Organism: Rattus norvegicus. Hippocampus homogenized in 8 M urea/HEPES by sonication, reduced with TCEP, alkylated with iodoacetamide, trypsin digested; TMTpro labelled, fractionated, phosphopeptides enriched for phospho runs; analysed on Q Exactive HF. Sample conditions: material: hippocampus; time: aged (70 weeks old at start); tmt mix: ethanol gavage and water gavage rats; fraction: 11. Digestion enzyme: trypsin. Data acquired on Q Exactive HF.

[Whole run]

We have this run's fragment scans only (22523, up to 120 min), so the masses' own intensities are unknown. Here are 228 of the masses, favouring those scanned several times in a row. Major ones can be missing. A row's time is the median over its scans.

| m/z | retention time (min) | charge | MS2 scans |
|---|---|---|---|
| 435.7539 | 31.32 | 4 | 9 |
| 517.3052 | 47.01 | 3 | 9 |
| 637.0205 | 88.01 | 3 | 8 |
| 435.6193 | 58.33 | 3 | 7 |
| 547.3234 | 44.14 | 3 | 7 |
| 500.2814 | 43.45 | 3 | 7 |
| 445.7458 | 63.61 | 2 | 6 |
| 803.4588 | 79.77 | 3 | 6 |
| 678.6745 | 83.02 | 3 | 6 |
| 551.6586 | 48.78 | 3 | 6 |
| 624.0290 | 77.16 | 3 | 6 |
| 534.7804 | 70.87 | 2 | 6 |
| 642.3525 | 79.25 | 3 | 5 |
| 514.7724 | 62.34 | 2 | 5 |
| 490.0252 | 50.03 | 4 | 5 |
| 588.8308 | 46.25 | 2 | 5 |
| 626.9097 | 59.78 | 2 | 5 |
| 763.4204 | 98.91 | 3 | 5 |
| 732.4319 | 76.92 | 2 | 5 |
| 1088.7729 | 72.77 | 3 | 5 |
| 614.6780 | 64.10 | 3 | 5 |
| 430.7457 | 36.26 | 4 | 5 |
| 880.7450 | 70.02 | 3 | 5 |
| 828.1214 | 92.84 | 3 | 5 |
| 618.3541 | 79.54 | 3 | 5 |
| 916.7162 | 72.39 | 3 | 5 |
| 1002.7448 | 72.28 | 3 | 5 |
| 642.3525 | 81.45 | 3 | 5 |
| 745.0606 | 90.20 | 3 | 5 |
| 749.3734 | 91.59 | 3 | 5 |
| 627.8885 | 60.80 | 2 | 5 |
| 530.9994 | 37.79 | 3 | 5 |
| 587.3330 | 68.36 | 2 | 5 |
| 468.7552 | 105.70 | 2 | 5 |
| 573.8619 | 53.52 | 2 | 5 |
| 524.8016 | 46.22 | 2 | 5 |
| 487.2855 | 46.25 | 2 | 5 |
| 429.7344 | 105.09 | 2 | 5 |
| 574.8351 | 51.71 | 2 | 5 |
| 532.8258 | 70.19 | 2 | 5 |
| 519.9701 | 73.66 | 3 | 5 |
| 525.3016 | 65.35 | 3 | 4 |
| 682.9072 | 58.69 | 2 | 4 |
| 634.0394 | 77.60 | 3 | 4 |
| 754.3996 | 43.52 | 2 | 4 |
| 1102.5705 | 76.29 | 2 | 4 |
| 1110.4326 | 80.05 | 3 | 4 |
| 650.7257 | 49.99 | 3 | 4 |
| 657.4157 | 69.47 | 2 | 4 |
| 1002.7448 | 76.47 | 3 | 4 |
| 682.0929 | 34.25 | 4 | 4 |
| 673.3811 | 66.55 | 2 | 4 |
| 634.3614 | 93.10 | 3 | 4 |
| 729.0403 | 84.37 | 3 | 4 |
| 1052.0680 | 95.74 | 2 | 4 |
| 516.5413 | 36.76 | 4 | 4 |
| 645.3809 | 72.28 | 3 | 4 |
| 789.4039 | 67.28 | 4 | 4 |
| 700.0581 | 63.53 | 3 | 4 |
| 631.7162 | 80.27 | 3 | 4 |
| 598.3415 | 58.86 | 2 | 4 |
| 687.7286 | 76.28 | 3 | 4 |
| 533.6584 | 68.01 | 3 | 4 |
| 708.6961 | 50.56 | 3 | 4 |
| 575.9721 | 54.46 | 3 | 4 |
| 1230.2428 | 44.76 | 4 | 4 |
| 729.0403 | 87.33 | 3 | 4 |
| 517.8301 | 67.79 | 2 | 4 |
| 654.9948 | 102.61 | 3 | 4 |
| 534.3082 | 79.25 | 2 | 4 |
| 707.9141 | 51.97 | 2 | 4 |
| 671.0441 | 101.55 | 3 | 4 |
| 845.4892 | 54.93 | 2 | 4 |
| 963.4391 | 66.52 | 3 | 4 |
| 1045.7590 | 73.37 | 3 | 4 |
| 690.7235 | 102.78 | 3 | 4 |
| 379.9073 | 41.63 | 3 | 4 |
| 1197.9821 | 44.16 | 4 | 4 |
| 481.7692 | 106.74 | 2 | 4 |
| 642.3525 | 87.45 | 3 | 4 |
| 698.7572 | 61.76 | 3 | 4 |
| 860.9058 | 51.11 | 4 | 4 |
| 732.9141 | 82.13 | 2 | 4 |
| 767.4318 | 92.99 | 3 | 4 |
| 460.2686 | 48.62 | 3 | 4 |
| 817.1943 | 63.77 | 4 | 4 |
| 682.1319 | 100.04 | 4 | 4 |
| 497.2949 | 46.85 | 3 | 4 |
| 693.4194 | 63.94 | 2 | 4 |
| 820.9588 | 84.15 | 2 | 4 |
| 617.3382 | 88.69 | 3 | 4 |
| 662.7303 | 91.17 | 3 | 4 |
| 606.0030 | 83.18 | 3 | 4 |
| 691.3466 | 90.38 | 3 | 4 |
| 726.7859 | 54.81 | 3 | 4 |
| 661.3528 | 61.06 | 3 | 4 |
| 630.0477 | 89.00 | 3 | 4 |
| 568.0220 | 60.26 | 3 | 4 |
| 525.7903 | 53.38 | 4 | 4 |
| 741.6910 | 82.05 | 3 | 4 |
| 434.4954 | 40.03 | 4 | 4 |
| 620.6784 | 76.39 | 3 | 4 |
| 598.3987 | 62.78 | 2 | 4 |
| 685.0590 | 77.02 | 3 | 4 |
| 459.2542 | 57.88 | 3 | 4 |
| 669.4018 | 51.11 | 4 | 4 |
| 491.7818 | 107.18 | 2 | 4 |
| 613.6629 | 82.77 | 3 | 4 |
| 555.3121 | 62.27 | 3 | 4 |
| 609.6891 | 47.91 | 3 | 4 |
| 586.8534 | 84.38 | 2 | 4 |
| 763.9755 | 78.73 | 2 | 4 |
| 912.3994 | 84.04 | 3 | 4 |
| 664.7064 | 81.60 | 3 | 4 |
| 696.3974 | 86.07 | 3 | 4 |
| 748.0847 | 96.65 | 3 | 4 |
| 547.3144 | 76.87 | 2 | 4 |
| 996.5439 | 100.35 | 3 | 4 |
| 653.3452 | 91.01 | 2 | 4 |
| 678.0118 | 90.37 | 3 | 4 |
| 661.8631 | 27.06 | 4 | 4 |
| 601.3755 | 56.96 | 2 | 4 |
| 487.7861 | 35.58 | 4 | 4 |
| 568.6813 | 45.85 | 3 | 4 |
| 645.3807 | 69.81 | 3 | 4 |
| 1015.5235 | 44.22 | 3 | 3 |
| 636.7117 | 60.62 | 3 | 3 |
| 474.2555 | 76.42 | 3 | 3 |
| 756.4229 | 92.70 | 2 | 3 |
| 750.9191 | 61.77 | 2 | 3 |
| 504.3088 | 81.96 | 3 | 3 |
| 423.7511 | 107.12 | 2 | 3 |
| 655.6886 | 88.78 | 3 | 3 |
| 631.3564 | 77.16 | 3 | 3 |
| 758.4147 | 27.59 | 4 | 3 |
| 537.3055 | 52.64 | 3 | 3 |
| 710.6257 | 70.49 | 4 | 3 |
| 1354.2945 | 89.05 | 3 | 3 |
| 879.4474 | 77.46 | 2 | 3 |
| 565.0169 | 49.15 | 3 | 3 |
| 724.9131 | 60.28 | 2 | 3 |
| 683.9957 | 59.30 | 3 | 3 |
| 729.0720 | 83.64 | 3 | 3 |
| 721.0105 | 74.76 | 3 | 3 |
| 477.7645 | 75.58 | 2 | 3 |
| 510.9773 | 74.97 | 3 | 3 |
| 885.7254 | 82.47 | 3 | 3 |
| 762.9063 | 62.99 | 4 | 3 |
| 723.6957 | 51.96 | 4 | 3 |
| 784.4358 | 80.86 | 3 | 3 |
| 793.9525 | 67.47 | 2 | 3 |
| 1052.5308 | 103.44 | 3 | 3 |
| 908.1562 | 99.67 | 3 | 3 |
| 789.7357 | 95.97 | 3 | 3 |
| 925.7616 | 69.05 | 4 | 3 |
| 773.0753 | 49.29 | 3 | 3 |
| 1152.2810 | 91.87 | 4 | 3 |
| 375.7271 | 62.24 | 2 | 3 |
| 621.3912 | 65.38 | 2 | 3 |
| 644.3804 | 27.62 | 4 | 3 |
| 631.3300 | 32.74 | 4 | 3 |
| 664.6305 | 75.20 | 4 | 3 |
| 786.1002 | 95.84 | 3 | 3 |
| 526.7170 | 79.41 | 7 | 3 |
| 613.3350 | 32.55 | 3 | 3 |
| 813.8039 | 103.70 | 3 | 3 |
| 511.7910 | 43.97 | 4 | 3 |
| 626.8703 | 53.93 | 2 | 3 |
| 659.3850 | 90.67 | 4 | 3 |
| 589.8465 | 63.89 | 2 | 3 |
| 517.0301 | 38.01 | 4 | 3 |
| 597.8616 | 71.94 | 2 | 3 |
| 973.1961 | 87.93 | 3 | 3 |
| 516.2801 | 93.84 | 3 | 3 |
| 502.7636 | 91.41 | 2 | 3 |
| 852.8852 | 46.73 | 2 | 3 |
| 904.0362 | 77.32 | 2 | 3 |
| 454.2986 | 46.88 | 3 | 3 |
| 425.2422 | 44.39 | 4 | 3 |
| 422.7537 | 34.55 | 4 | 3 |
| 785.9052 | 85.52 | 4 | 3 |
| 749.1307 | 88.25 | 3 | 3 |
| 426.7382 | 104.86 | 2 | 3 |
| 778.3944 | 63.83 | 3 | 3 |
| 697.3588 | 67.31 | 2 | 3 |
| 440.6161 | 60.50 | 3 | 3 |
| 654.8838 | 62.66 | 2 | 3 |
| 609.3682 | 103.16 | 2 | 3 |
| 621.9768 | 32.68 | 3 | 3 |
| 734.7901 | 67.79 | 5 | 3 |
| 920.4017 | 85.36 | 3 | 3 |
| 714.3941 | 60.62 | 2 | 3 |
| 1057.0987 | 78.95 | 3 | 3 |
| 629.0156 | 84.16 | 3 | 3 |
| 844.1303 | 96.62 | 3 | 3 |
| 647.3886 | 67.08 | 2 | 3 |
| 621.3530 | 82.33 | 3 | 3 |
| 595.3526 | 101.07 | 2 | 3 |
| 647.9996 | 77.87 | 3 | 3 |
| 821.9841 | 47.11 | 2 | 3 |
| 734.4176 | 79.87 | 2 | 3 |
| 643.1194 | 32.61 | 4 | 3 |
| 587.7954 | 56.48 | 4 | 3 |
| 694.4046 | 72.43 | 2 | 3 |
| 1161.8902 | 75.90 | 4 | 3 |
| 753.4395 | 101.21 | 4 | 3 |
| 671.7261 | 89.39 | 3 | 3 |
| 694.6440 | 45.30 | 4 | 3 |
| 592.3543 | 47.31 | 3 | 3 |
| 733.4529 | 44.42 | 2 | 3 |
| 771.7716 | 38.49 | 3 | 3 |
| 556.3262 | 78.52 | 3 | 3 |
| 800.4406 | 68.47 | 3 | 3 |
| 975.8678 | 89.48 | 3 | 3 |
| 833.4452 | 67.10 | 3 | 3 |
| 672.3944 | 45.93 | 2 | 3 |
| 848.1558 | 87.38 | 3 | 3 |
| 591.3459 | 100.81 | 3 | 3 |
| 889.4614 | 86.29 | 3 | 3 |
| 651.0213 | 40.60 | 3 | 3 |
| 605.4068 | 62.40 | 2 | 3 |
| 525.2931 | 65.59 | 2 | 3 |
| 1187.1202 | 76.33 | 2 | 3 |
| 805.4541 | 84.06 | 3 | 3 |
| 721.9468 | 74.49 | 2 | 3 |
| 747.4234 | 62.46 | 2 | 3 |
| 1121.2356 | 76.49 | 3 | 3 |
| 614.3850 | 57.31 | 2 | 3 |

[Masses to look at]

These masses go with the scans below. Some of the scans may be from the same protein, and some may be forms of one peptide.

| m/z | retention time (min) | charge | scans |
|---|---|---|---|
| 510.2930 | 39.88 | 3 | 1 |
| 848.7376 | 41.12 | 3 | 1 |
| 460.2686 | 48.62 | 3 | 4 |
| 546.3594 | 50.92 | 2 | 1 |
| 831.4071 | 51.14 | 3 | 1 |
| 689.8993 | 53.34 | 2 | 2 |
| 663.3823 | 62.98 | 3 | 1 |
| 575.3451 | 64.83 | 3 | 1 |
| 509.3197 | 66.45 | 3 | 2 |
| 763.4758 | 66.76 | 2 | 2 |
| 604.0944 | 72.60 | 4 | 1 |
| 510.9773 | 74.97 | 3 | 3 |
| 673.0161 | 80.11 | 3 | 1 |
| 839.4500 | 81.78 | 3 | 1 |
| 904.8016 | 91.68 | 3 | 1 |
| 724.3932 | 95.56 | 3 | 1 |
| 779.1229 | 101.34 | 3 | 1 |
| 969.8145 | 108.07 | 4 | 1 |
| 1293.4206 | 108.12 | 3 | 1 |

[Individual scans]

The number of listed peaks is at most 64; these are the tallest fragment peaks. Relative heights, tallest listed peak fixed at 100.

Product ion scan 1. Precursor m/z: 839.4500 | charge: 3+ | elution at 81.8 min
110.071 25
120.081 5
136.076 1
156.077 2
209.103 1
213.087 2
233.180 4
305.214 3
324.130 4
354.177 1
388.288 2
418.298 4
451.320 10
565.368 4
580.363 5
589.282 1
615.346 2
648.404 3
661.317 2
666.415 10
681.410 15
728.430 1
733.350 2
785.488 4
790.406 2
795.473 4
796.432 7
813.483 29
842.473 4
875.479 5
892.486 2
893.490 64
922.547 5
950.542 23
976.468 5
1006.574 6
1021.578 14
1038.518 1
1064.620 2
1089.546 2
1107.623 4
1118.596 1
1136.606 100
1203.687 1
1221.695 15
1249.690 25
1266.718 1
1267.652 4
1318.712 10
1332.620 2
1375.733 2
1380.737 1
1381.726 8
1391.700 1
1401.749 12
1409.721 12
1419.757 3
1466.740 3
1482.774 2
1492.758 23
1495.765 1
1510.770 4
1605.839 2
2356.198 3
Peak assignments:
451.320 y1 +K[+304.2071]
580.363 y2 +E
681.410 y3 +T
796.432 y4 +D
893.490 y5 +P
1006.574 y6 +L
1107.623 y7 +T
1267.652 y8 +C[+57.0215]
1380.737 y9 +I
1495.765 y10 +D
418.298 b1 +[+304.2071]-L
565.368 b2 +F
666.415 b3 +T
813.483 b4 +F
950.542 b5 +H
1021.578 b6 +A
1136.606 b7 +D
1249.690 b8 +I
1409.721 b9 +C[+57.0215]
1510.770 b10 +T
875.479 y5-H2O
648.404 b3-H2O
795.473 b4-H2O
1118.596 b7-H2O
1391.700 b9-H2O
1492.758 b10-H2O
1605.839 b11-H2O
785.488 a4
922.547 a5
1221.695 a8
1381.726 a9
1482.774 a10
209.103 HA internal
213.087 PD internal
324.130 HAD internal
110.071 immonium H
120.081 immonium F
305.214 tag ion
Assignment: [+304.2071]-LFTFHADIC[+57.0215]TLPDTEK[+304.2071], 99%
From: Albumin (ALB, P02769, Bos taurus), a common contaminant

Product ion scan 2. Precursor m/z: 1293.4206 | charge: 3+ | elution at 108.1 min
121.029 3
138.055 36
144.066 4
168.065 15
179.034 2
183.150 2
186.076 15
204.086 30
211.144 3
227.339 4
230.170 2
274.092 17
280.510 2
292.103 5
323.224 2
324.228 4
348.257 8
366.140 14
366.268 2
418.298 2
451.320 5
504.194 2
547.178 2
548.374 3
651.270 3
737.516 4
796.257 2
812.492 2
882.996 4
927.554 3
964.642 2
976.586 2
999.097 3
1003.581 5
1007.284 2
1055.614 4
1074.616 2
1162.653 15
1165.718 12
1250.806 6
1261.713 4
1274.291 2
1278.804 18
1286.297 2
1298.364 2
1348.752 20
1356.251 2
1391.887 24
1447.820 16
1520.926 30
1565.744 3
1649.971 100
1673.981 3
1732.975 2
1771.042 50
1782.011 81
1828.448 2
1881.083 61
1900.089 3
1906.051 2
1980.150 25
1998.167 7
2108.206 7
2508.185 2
Peak assignments:
1003.581 y9
1074.616 y10 +A
737.516 b1 +[+304.2071]-K[+304.2071]
964.642 b4 +GGI
1165.718 b6 +SN
1278.804 b7 +I
1391.887 b8 +L
1520.926 b9 +E
1649.971 b10 +E
1881.083 y18-NH3
1980.150 y19-NH3
1250.806 a7
183.150 PL-CO internal
211.144 PL internal
324.228 PLL internal
Assignment: [+304.2071]-K[+304.2071]GGISNILEEMVVQPLLVSVSALTLATETVR selected as M+2, 85%
From: T-complex protein 1 subunit delta (Cct4, Q7TPB1)

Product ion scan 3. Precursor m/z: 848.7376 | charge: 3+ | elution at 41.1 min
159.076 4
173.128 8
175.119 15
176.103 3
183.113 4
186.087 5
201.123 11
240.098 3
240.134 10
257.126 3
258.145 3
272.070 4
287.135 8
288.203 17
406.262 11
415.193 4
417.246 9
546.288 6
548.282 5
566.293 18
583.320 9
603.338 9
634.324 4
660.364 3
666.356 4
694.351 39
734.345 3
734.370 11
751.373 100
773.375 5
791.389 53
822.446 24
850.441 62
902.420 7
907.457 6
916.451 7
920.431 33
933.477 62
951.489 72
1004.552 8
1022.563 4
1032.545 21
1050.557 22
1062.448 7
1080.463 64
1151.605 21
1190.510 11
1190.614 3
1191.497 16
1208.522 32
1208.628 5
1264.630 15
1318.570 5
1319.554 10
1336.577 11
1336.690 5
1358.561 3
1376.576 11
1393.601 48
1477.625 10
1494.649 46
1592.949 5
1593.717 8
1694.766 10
Peak assignments:
175.119 y1 +R
288.203 y2 +I
417.246 y3 +E
546.288 y4 +E
734.370 y6 +TS
791.389 y7 +G
920.431 y8 +E
1080.463 y9 +C[+57.0215]
1208.522 y10 +Q
1336.577 y11 +Q
1393.601 y12 +G
1494.649 y13 +T
1593.717 y14 +V
1694.766 y15 +T
406.262 b1 +[+304.2071]-T
566.293 b2 +C[+57.0215]
694.351 b3 +Q
751.373 b4 +G
850.441 b5 +V
951.489 b6 +T
1050.557 b7 +V
1151.605 b8 +T
1208.628 b9 +G
1336.690 b10 +Q
773.375 y7-H2O
902.420 y8-H2O
1062.448 y9-H2O
1190.510 y10-H2O
1191.497 y10-NH3
1318.570 y11-H2O
1319.554 y11-NH3
1376.576 y12-NH3
1477.625 y13-NH3
548.282 b2-H2O
734.345 b4-NH3
933.477 b6-H2O
1032.545 b7-H2O
1190.614 b9-H2O
666.356 a3
822.446 a5
1022.563 a7
159.076 TG internal
173.128 VT-CO internal
183.113 VT-H2O internal
186.087 QG internal
201.123 VT internal
240.134 GVT-H2O internal
257.126 QQ internal
258.145 GVT internal
287.135 TGQ internal
415.193 TGQQ internal
Assignment: [+304.2071]-TC[+57.0215]QGVTVTGQQC[+57.0215]EGTSEEIR, 99%
From: Adhesion G protein-coupled receptor B3 (Adgrb3, D4A831)

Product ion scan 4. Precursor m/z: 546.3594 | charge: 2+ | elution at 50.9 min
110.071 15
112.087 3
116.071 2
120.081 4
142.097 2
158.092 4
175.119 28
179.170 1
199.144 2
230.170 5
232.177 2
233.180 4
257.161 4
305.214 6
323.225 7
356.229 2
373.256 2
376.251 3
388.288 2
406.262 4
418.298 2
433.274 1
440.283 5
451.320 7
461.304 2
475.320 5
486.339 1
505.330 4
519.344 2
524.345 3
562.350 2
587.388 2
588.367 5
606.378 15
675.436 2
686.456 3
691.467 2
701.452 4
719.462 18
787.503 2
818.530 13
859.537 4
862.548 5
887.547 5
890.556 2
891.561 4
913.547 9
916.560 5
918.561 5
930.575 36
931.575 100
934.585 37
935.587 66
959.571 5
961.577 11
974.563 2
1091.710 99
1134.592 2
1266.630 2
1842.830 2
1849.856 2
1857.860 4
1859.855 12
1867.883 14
Peak assignments:
175.119 y1 +R
373.256 y3 +VV
486.339 y4 +I
587.388 y5 +T
686.456 y6 +V
406.262 b1 +[+304.2071]-T
505.330 b2 +V
606.378 b3 +T
719.462 b4 +I
818.530 b5 +V
158.092 y1-NH3
257.161 y2-NH3
356.229 y3-NH3
588.367 b3-H2O
701.452 b4-H2O
691.467 a4
1091.710 prec
112.087 immonium R-NH3
305.214 tag ion
Assignment: [+304.2071]-TVTIVVR, 99%
From: T-complex protein 1 subunit delta (Cct4, Q7TPB1)

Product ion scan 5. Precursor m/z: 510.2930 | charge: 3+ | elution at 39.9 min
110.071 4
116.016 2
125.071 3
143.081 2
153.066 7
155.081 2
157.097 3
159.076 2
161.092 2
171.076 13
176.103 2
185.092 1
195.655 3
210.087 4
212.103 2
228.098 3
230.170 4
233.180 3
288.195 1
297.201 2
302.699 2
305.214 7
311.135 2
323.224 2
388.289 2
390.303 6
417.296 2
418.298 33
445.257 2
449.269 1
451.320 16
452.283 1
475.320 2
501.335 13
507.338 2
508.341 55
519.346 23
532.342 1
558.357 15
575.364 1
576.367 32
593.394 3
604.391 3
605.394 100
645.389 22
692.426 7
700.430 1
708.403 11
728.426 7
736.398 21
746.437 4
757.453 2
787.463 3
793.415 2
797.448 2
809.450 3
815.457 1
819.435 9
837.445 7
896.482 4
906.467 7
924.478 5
Peak assignments:
451.320 y1 +K[+304.2071]
508.341 y2 +G
605.394 y3 +P
692.426 y4 +S
418.298 b1 +[+304.2071]-I
519.346 b2 +T
576.367 b3 +G
736.398 b4 +C[+57.0215]
837.445 b5 +T
924.478 b6 +S
501.335 b2-H2O
558.357 b3-H2O
819.435 b5-H2O
906.467 b6-H2O
390.303 a1
708.403 a4
809.450 a5
896.482 a6
155.081 PG internal
157.097 SP-CO internal
159.076 TG internal
185.092 SP internal
305.214 tag ion
Assignment: [+304.2071]-ITGC[+57.0215]TSPGK[+304.2071], 99%
From: T-complex protein 1 subunit delta (Cct4, Q7TPB1)

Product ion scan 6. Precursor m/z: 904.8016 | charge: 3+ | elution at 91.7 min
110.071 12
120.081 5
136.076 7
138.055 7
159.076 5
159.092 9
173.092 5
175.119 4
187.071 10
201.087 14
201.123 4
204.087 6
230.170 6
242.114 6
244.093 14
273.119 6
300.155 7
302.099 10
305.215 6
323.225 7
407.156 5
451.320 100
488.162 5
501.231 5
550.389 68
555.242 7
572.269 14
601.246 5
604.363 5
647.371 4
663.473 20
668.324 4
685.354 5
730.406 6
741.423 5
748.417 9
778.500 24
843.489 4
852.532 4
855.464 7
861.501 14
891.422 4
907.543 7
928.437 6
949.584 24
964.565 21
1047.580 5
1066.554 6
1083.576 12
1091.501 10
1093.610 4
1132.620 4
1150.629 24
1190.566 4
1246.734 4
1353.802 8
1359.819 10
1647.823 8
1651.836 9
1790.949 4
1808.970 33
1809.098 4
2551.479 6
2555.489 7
Peak assignments:
451.320 y1 +K[+304.2071]
550.389 y2 +V
663.473 y3 +L
778.500 y4 +D
907.543 y5 +E
964.565 y6 +G
1093.610 y7 +E
1150.629 y8 +G
201.087 b2 +AE
300.155 b3 +V
501.231 b5 +SN
572.269 b6 +A
685.354 b7 +I
928.437 b9 +DQ
1091.501 b10 +Y
1190.566 b11 +V
1132.620 y8-H2O
555.242 b6-NH3
668.324 b7-NH3
173.092 a2
159.076 TG internal
187.071 GE internal
201.123 VT internal
244.093 DQ internal
273.119 SNA internal
302.099 GED internal
407.156 DQY internal
136.076 immonium Y
305.215 tag ion
Assignment: AEVSNAIDQYVTGTIGEGEDLVK[+304.2071], 99%
From: Bifunctional purine biosynthesis protein ATIC (Atic, O35567)

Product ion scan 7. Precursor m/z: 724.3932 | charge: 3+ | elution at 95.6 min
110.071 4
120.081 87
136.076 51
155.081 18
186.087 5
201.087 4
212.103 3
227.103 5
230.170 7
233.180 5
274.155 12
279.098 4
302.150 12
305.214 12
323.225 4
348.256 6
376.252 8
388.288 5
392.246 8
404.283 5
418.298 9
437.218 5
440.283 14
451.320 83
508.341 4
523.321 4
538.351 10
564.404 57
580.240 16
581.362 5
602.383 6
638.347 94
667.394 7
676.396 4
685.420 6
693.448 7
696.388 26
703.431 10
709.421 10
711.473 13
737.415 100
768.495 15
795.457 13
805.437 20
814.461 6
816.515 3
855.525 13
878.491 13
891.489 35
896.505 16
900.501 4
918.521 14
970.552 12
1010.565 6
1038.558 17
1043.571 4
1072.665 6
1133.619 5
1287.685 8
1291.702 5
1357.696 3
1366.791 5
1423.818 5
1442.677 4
Peak assignments:
451.320 y1 +K[+304.2071]
564.404 y2 +L
711.473 y3 +F
768.495 y4 +G
855.525 y5 +S
970.552 y6 +D
1133.619 y7 +Y
376.252 b1 +[+304.2071]-A
523.321 b2 +F
638.347 b3 +D
737.415 b4 +V
891.489 b6 +PG
1038.558 b7 +F
348.256 a1
709.421 a4
1010.565 a7
155.081 PG internal
279.098 YD internal
302.150 PGF internal
580.240 PGFYD internal
120.081 immonium F
136.076 immonium Y
305.214 tag ion
Assignment: [+304.2071]-AFDVPGFYDSGFLK[+304.2071], 99%
From: Ribosyldihydronicotinamide dehydrogenase [quinone] (Nqo2, Q6AY80)

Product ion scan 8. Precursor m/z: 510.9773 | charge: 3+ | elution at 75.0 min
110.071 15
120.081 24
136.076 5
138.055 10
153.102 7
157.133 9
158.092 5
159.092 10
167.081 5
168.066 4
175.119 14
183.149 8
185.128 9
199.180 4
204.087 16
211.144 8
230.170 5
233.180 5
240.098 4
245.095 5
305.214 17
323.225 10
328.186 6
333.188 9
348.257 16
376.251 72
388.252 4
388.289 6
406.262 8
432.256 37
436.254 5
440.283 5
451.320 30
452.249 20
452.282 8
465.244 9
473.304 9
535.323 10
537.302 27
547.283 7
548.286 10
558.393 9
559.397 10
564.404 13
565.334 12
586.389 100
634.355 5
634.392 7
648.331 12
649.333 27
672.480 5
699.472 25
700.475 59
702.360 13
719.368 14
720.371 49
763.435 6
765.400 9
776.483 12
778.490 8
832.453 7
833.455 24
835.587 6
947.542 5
Peak assignments:
175.119 y1 +R
333.188 y3 +AS
432.256 y4 +V
547.283 y5 +D
648.331 y6 +T
719.368 y7 +A
832.453 y8 +I
376.251 b1 +[+304.2071]-A
473.304 b2 +P
586.389 b3 +I
699.472 b4 +L
158.092 y1-NH3
348.257 a1
558.393 a3
305.214 tag ion
Assignment: [+304.2071]-APILIATDVASR, 99%
From: RNA helicase (Ddx17, A6HSS3)

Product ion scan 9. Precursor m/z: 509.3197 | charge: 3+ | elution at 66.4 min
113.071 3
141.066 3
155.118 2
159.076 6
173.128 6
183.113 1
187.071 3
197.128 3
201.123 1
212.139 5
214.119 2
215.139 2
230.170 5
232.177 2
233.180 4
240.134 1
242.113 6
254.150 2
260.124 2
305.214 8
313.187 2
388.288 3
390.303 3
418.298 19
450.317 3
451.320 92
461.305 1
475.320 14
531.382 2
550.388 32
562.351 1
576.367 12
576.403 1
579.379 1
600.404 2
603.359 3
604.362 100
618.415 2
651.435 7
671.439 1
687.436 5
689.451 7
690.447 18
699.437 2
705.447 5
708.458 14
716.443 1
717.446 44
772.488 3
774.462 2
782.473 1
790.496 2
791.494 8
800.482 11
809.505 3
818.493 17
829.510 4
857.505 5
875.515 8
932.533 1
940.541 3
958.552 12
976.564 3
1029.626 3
Peak assignments:
451.320 y1 +K[+304.2071]
550.388 y2 +V
651.435 y3 +T
708.458 y4 +G
809.505 y5 +T
418.298 b1 +[+304.2071]-L
475.320 b2 +G
604.362 b3 +E
717.446 b4 +L
818.493 b5 +T
875.515 b6 +G
976.564 b7 +T
690.447 y4-H2O
791.494 y5-H2O
699.437 b4-H2O
800.482 b5-H2O
857.505 b6-H2O
958.552 b7-H2O
390.303 a1
576.367 a3
689.451 a4
790.496 a5
141.066 TG-H2O internal
159.076 TG internal
173.128 TV-CO internal
183.113 TV-H2O internal
187.071 GE internal
197.128 LT-H2O internal
201.123 TV internal
215.139 LT internal
242.113 TGT-H2O internal
260.124 TGT internal
305.214 tag ion
Assignment: [+304.2071]-LGELTGTVK[+304.2071], 99%
From: Mitochondrial import inner membrane translocase subunit TIM44 (Timm44, O35094)

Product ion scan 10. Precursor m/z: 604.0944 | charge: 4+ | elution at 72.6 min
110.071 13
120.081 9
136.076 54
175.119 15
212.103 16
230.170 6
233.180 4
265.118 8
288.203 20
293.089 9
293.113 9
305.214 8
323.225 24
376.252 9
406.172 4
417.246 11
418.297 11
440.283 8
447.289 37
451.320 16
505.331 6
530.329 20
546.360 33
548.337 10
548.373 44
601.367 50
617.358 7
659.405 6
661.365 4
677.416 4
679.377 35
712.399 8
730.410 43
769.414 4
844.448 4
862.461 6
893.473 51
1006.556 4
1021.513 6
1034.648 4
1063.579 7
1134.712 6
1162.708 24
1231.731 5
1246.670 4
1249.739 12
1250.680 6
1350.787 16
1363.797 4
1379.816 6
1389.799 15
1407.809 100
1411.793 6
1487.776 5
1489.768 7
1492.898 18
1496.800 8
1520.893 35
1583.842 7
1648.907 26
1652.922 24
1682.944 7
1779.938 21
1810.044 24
Peak assignments: -
Assignment: no reliable match

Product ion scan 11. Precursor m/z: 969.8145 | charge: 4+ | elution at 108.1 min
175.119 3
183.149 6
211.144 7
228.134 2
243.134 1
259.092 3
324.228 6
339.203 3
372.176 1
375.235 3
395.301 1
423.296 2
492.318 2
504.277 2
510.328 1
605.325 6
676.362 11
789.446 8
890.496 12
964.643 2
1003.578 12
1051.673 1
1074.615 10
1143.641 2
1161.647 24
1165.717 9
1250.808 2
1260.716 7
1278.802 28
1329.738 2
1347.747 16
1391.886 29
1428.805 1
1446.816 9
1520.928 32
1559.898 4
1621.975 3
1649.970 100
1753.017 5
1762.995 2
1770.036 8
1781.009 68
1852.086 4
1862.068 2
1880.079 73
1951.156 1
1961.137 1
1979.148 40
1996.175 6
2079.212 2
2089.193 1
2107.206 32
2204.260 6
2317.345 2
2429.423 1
Peak assignments:
175.119 y1 +R
375.235 y3 +TV
504.277 y4 +E
605.325 y5 +T
676.362 y6 +A
789.446 y7 +L
890.496 y8 +T
1003.578 y9 +L
1074.615 y10 +A
1161.647 y11 +S
1260.716 y12 +V
1347.747 y13 +S
1446.816 y14 +V
1559.898 y15 +L
1770.036 y17 +PL
964.643 b4
1051.673 b5 +S
1165.717 b6 +N
1278.802 b7 +I
1391.886 b8 +L
1520.928 b9 +E
1649.970 b10 +E
1781.009 b11 +M
1880.079 b12 +V
1979.148 b13 +V
2107.206 b14 +Q
2204.260 b15 +P
2317.345 b16 +L
1143.641 y11-H2O
1329.738 y13-H2O
1428.805 y14-H2O
1753.017 y17-NH3
2079.212 y20-NH3
1762.995 b11-H2O
1862.068 b12-H2O
1961.137 b13-H2O
2089.193 b14-H2O
1250.808 a7
1621.975 a10
1852.086 a12
1951.156 a13
183.149 PL-CO internal
211.144 PL internal
228.134 NI internal
243.134 LE internal
259.092 EE internal
324.228 PLL internal
339.203 QPL internal
372.176 LEE internal
423.296 PLLV internal
510.328 PLLVS internal
Assignment: [+304.2071]-K[+304.2071]GGISNILEEMVVQPLLVSVSALTLATETVR, 99%
From: T-complex protein 1 subunit delta (Cct4, Q7TPB1)

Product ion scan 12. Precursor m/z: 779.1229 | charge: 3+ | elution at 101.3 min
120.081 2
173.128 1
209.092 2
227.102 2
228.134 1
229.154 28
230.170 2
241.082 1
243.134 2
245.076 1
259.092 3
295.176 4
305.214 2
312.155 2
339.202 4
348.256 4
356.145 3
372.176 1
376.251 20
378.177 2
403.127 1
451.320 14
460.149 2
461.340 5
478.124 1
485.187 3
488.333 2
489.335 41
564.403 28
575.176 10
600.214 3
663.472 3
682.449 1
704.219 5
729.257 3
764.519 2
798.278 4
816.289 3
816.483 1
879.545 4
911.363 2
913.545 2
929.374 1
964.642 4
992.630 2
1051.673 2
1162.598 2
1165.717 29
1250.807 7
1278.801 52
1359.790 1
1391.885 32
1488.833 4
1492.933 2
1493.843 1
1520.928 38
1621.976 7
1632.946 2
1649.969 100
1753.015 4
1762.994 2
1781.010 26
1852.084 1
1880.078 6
Relative to scan 11, this peptide measures about 1540.88 Da lighter. The peaks in common include that scan's b5, b6, b7, b8, b9, b10, b11 and b12. Moved by the same mass: that scan's y17 to 229.154 (y2 here).
Peak assignments:
229.154 y2 +PL
964.642 b4
1051.673 b5 +S
1165.717 b6 +N
1278.801 b7 +I
1391.885 b8 +L
1520.928 b9 +E
1649.969 b10 +E
1781.010 b11 +M
1880.078 b12 +V
339.202 y3-H2O
1632.946 b10-NH3
816.483 b10-H2O^2
1762.994 b11-H2O
1250.807 a7
1492.933 a9
1621.976 a10
1753.015 a11
1852.084 a12
228.134 NI internal
241.082 EE-H2O internal
243.134 LE internal
259.092 EE internal
372.176 LEE internal
305.214 tag ion
Assignment: [+304.2071]-K[+304.2071]GGISNILEEMVVQPL, 99%
From: T-complex protein 1 subunit delta (Cct4, Q7TPB1)

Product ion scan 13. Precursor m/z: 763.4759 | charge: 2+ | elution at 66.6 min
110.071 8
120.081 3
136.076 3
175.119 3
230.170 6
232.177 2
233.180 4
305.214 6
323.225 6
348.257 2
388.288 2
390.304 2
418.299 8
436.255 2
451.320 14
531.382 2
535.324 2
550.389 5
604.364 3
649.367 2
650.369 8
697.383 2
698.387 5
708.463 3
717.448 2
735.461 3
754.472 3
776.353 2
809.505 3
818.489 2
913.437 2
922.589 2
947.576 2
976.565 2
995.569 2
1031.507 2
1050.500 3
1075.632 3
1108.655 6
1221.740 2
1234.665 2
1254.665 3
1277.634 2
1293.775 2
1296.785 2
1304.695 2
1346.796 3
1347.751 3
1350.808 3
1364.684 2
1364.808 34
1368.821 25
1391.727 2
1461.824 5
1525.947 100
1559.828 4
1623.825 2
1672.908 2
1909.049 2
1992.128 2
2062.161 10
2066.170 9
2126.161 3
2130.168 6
The same neutral mass as scan 9, in a different charge state and at about the same time. The peaks in common include that scan's b3, b4, b5, b7, y1, y2, y4 and y5.
Peak assignments:
451.320 y1 +K[+304.2071]
550.389 y2 +V
708.463 y4 +GT
809.505 y5 +T
922.589 y6 +L
1108.655 y8 +GE
418.299 b1 +[+304.2071]-L
604.364 b3 +GE
717.448 b4 +L
818.489 b5 +T
976.565 b7 +GT
1075.632 b8 +V
390.304 a1
754.472 prec-H2O^2
1525.947 prec
305.214 tag ion
Assignment: [+304.2071]-LGELTGTVK[+304.2071], 99%
From: Mitochondrial import inner membrane translocase subunit TIM44 (Timm44, O35094)

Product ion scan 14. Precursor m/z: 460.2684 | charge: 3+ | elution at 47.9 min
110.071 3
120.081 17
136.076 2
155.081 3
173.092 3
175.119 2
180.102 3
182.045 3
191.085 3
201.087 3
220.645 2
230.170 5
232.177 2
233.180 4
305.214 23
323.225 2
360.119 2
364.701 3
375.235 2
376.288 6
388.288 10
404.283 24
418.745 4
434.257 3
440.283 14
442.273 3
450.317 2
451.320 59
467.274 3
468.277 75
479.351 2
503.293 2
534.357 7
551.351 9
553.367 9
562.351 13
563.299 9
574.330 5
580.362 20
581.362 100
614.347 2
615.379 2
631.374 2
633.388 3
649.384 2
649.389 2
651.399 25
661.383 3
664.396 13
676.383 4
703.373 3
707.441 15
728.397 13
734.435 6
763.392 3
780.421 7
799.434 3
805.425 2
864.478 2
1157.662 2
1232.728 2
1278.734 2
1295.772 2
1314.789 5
Peak assignments:
451.320 y1 +K[+304.2071]
580.362 y2 +E
651.399 y3 +A
442.273 b1 +[+304.2071]-H
728.397 b4 +QGT
364.701 b4^2
799.434 b5 +A
562.351 y2-H2O
633.388 y3-H2O
734.435 y4-H2O
110.071 immonium H
305.214 tag ion
Assignment: [+304.2071]-HQGTAEK[+304.2071], 90%
From: Follistatin-related protein 1 (Fstl1, Q62632)

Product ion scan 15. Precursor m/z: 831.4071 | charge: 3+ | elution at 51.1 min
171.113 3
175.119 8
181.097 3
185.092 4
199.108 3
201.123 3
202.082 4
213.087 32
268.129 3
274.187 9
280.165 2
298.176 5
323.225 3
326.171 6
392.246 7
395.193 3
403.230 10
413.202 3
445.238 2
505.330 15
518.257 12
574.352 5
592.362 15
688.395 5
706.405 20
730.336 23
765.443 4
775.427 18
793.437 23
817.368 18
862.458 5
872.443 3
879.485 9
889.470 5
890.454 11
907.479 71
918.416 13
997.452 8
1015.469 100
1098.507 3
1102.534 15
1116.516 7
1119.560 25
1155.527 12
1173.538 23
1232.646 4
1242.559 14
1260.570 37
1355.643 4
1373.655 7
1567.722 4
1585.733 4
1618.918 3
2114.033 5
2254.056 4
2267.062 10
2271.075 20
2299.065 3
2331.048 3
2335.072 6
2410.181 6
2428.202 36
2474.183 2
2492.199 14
Peak assignments:
175.119 y1 +R
274.187 y2 +V
403.230 y3 +E
518.257 y4 +D
730.336 y6 +PD
817.368 y7 +S
918.416 y8 +T
1015.469 y9 +P
1116.516 y10 +T
1173.538 y11 +G
1260.570 y12 +S
1373.655 y13 +I
1585.733 y15 +PD
392.246 b1 +[+304.2071]-S
505.330 b2 +L
592.362 b3 +S
706.405 b4 +N
793.437 b5 +S
907.479 b6 +N
1119.560 b8 +PD
1232.646 b9 +I
997.452 y9-H2O
1098.507 y10-H2O
1155.527 y11-H2O
1242.559 y12-H2O
1355.643 y13-H2O
1567.722 y15-H2O
574.352 b3-H2O
688.395 b4-H2O
775.427 b5-H2O
889.470 b6-H2O
890.454 b6-NH3
1102.534 b8-NH3
765.443 a5
879.485 a6
2492.199 prec
171.113 TP-CO internal
181.097 TP-H2O internal
185.092 SP internal
199.108 TP internal
201.123 LS internal
202.082 SN internal
213.087 PD internal
326.171 PDI internal
413.202 PDIS internal
Assignment: [+304.2071]-SLSNSNPDISGTPTSPDDEVR, 99%
From: Dedicator of cytokinesis 7 (Dock7, A0A8I6ACL2)

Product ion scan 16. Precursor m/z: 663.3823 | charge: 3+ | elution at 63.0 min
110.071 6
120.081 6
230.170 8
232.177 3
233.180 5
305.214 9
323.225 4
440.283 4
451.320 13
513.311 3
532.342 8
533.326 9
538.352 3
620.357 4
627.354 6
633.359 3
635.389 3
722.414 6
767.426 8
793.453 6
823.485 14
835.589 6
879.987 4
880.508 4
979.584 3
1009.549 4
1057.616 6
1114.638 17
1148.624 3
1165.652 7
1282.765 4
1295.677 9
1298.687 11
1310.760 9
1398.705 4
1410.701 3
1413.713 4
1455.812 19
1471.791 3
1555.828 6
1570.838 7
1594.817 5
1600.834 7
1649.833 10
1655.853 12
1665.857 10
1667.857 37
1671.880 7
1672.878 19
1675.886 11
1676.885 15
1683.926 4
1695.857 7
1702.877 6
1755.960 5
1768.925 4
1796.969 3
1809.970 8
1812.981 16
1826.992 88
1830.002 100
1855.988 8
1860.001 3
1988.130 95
Peak assignments:
451.320 y1 +K[+304.2071]
538.352 y2 +S
823.485 y5 +PST
979.584 y6 +R
1455.812 y10
1570.838 y11 +D
533.326 b2 +[+304.2071]-LD
620.357 b3 +S
767.426 b4 +F
880.508 b5 +L
1009.549 b6 +E
1165.652 b7 +R
1148.624 b7-NH3
1988.130 prec
120.081 immonium F
305.214 tag ion
Assignment: [+304.2071]-LDSFLERPSTSK[+304.2071], 90%
From: Kinesin-like protein KIF3C (Kif3c, O55165)

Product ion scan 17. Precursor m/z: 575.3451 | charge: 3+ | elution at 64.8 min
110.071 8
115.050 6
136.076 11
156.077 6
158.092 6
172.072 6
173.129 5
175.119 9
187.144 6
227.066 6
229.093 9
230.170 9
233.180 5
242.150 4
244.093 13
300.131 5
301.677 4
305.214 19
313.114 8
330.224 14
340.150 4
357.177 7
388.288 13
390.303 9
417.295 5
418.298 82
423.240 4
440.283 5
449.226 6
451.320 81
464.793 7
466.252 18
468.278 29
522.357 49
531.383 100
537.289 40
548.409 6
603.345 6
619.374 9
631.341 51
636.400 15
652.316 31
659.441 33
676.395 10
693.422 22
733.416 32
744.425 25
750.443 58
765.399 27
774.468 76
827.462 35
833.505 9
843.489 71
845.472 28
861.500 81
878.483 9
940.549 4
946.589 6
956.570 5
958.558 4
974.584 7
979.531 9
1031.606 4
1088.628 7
Peak assignments:
451.320 y1 +K[+304.2071]
522.357 y2 +A
636.400 y3 +N
693.422 y4 +G
750.443 y5 +G
418.298 b1 +[+304.2071]-L
531.383 b2 +L
659.441 b3 +Q
774.468 b4 +D
861.500 b5 +S
974.584 b6 +L
1031.606 b7 +G
1088.628 b8 +G
619.374 y3-NH3
676.395 y4-NH3
733.416 y5-NH3
843.489 b5-H2O
956.570 b6-H2O
390.303 a1
833.505 a5
946.589 a6
115.050 GG internal
172.072 GN internal
229.093 GGN internal
242.150 LQ internal
244.093 QD internal
300.131 GGNA internal
357.177 LQD internal
305.214 tag ion
Assignment: [+304.2071]-LLQDSLGGNAK[+304.2071], 99%
From: Kinesin-like protein KIF3C (Kif3c, O55165)

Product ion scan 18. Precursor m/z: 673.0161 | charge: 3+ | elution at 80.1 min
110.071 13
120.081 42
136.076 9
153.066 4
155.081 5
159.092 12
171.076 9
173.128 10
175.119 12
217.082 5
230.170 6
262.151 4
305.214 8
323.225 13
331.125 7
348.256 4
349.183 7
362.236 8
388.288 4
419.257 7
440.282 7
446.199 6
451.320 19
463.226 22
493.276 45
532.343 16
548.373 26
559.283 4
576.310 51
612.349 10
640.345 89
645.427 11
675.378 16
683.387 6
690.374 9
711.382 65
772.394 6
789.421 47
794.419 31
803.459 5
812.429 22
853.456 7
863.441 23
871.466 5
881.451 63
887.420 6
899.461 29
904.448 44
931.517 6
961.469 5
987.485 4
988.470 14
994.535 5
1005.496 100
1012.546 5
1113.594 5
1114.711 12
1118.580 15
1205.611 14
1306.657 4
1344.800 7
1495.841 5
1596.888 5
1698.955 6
Peak assignments:
175.119 y1 +R
262.151 y2 +S
349.183 y3 +S
463.226 y4 +N
576.310 y5 +L
675.378 y6 +V
789.421 y7 +N
904.448 y8 +D
1005.496 y9 +T
1118.580 y10 +I
1205.611 y11 +S
1306.657 y12 +T
362.236 b1 +[+304.2071]-G
493.276 b2 +M
640.345 b3 +F
711.382 b4 +A
812.429 b5 +T
899.461 b6 +S
1012.546 b7 +I
1113.594 b8 +T
446.199 y4-NH3
559.283 y5-NH3
772.394 y7-NH3
887.420 y8-NH3
987.485 y9-H2O
988.470 y9-NH3
794.419 b5-H2O
881.451 b6-H2O
994.535 b7-H2O
612.349 a3
683.387 a4
871.466 a6
217.082 TD internal
331.125 TDN internal
120.081 immonium F
305.214 tag ion
Assignment: [+304.2071]-GMFATSITDNVLNSSR, 99%
From: Glycerol-3-phosphate acyltransferase 1, mitochondrial (Gpam, P97564)

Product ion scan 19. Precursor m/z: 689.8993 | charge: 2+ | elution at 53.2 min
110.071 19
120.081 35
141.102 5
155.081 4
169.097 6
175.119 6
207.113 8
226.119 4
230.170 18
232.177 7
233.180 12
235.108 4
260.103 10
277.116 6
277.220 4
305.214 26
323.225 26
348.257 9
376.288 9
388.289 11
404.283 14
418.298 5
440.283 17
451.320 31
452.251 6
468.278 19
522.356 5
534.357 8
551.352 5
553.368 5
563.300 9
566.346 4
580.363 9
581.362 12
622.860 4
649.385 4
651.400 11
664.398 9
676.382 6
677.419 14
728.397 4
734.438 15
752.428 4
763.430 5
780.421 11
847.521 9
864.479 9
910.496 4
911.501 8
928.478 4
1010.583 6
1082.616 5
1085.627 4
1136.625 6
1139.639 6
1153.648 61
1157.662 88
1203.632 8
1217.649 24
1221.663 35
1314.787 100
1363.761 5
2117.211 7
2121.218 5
Same neutral mass as scan 14, at another charge, but 5 min later. Recurring here: that scan's b4, y1, y2 and y3.
Peak assignments:
451.320 y1 +K[+304.2071]
580.363 y2 +E
651.400 y3 +A
728.397 b4
928.478 b6 +AE
734.438 y4-H2O
110.071 immonium H
305.214 tag ion
Assignment: [+304.2071]-HQGTAEK[+304.2071], 85%
From: Follistatin-related protein 1 (Fstl1, Q62632)

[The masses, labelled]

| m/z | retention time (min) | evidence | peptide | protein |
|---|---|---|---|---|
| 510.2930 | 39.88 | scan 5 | [+304.2071]-ITGC[+57.0215]TSPGK[+304.2071] | Cct4 |
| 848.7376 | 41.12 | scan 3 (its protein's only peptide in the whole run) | [+304.2071]-TC[+57.0215]QGVTVTGQQC[+57.0215]EGTSEEIR | Adgrb3 (rests on one peptide) |
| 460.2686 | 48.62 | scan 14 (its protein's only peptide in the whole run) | [+304.2071]-HQGTAEK[+304.2071] | Fstl1 (rests on one peptide) |
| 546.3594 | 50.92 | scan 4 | [+304.2071]-TVTIVVR | Cct4 |
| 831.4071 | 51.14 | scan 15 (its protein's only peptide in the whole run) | [+304.2071]-SLSNSNPDISGTPTSPDDEVR | Dock7 (rests on one peptide) |
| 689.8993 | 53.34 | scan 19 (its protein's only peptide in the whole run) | [+304.2071]-HQGTAEK[+304.2071] | Fstl1 (rests on one peptide) |
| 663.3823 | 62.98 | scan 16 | [+304.2071]-LDSFLERPSTSK[+304.2071] | Kif3c |
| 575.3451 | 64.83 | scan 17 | [+304.2071]-LLQDSLGGNAK[+304.2071] | Kif3c |
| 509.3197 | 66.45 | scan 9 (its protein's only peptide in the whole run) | [+304.2071]-LGELTGTVK[+304.2071] | Timm44 (rests on one peptide) |
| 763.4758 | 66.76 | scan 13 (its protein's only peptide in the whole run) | [+304.2071]-LGELTGTVK[+304.2071] | Timm44 (rests on one peptide) |
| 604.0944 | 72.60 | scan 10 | unknown | - |
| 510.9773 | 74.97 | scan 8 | [+304.2071]-APILIATDVASR | Ddx17 |
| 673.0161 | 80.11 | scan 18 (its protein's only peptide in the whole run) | [+304.2071]-GMFATSITDNVLNSSR | Gpam (rests on one peptide) |
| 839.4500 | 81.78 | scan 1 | [+304.2071]-LFTFHADIC[+57.0215]TLPDTEK[+304.2071] | ALB of Bos taurus, a contaminant |
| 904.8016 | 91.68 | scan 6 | AEVSNAIDQYVTGTIGEGEDLVK[+304.2071] | Atic |
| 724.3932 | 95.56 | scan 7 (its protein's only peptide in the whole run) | [+304.2071]-AFDVPGFYDSGFLK[+304.2071] | Nqo2 (rests on one peptide) |
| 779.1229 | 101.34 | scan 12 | [+304.2071]-K[+304.2071]GGISNILEEMVVQPL | Cct4 |
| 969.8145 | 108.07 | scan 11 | [+304.2071]-K[+304.2071]GGISNILEEMVVQPLLVSVSALTLATETVR | Cct4 |
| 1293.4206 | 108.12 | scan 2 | [+304.2071]-K[+304.2071]GGISNILEEMVVQPLLVSVSALTLATETVR selected as M+2 | Cct4 |

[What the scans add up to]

- Scans 2, 4, 5, 11 and 12: 4 peptides of T-complex protein 1 subunit delta (Cct4, Q7TPB1). These scans cover residues 376-391 and 497-527 of its 539 residues.
- Scans 16 and 17: 2 peptides of Kinesin-like protein KIF3C (Kif3c, O55165). These scans cover residues 327-337 and 747-758 of its 796 residues.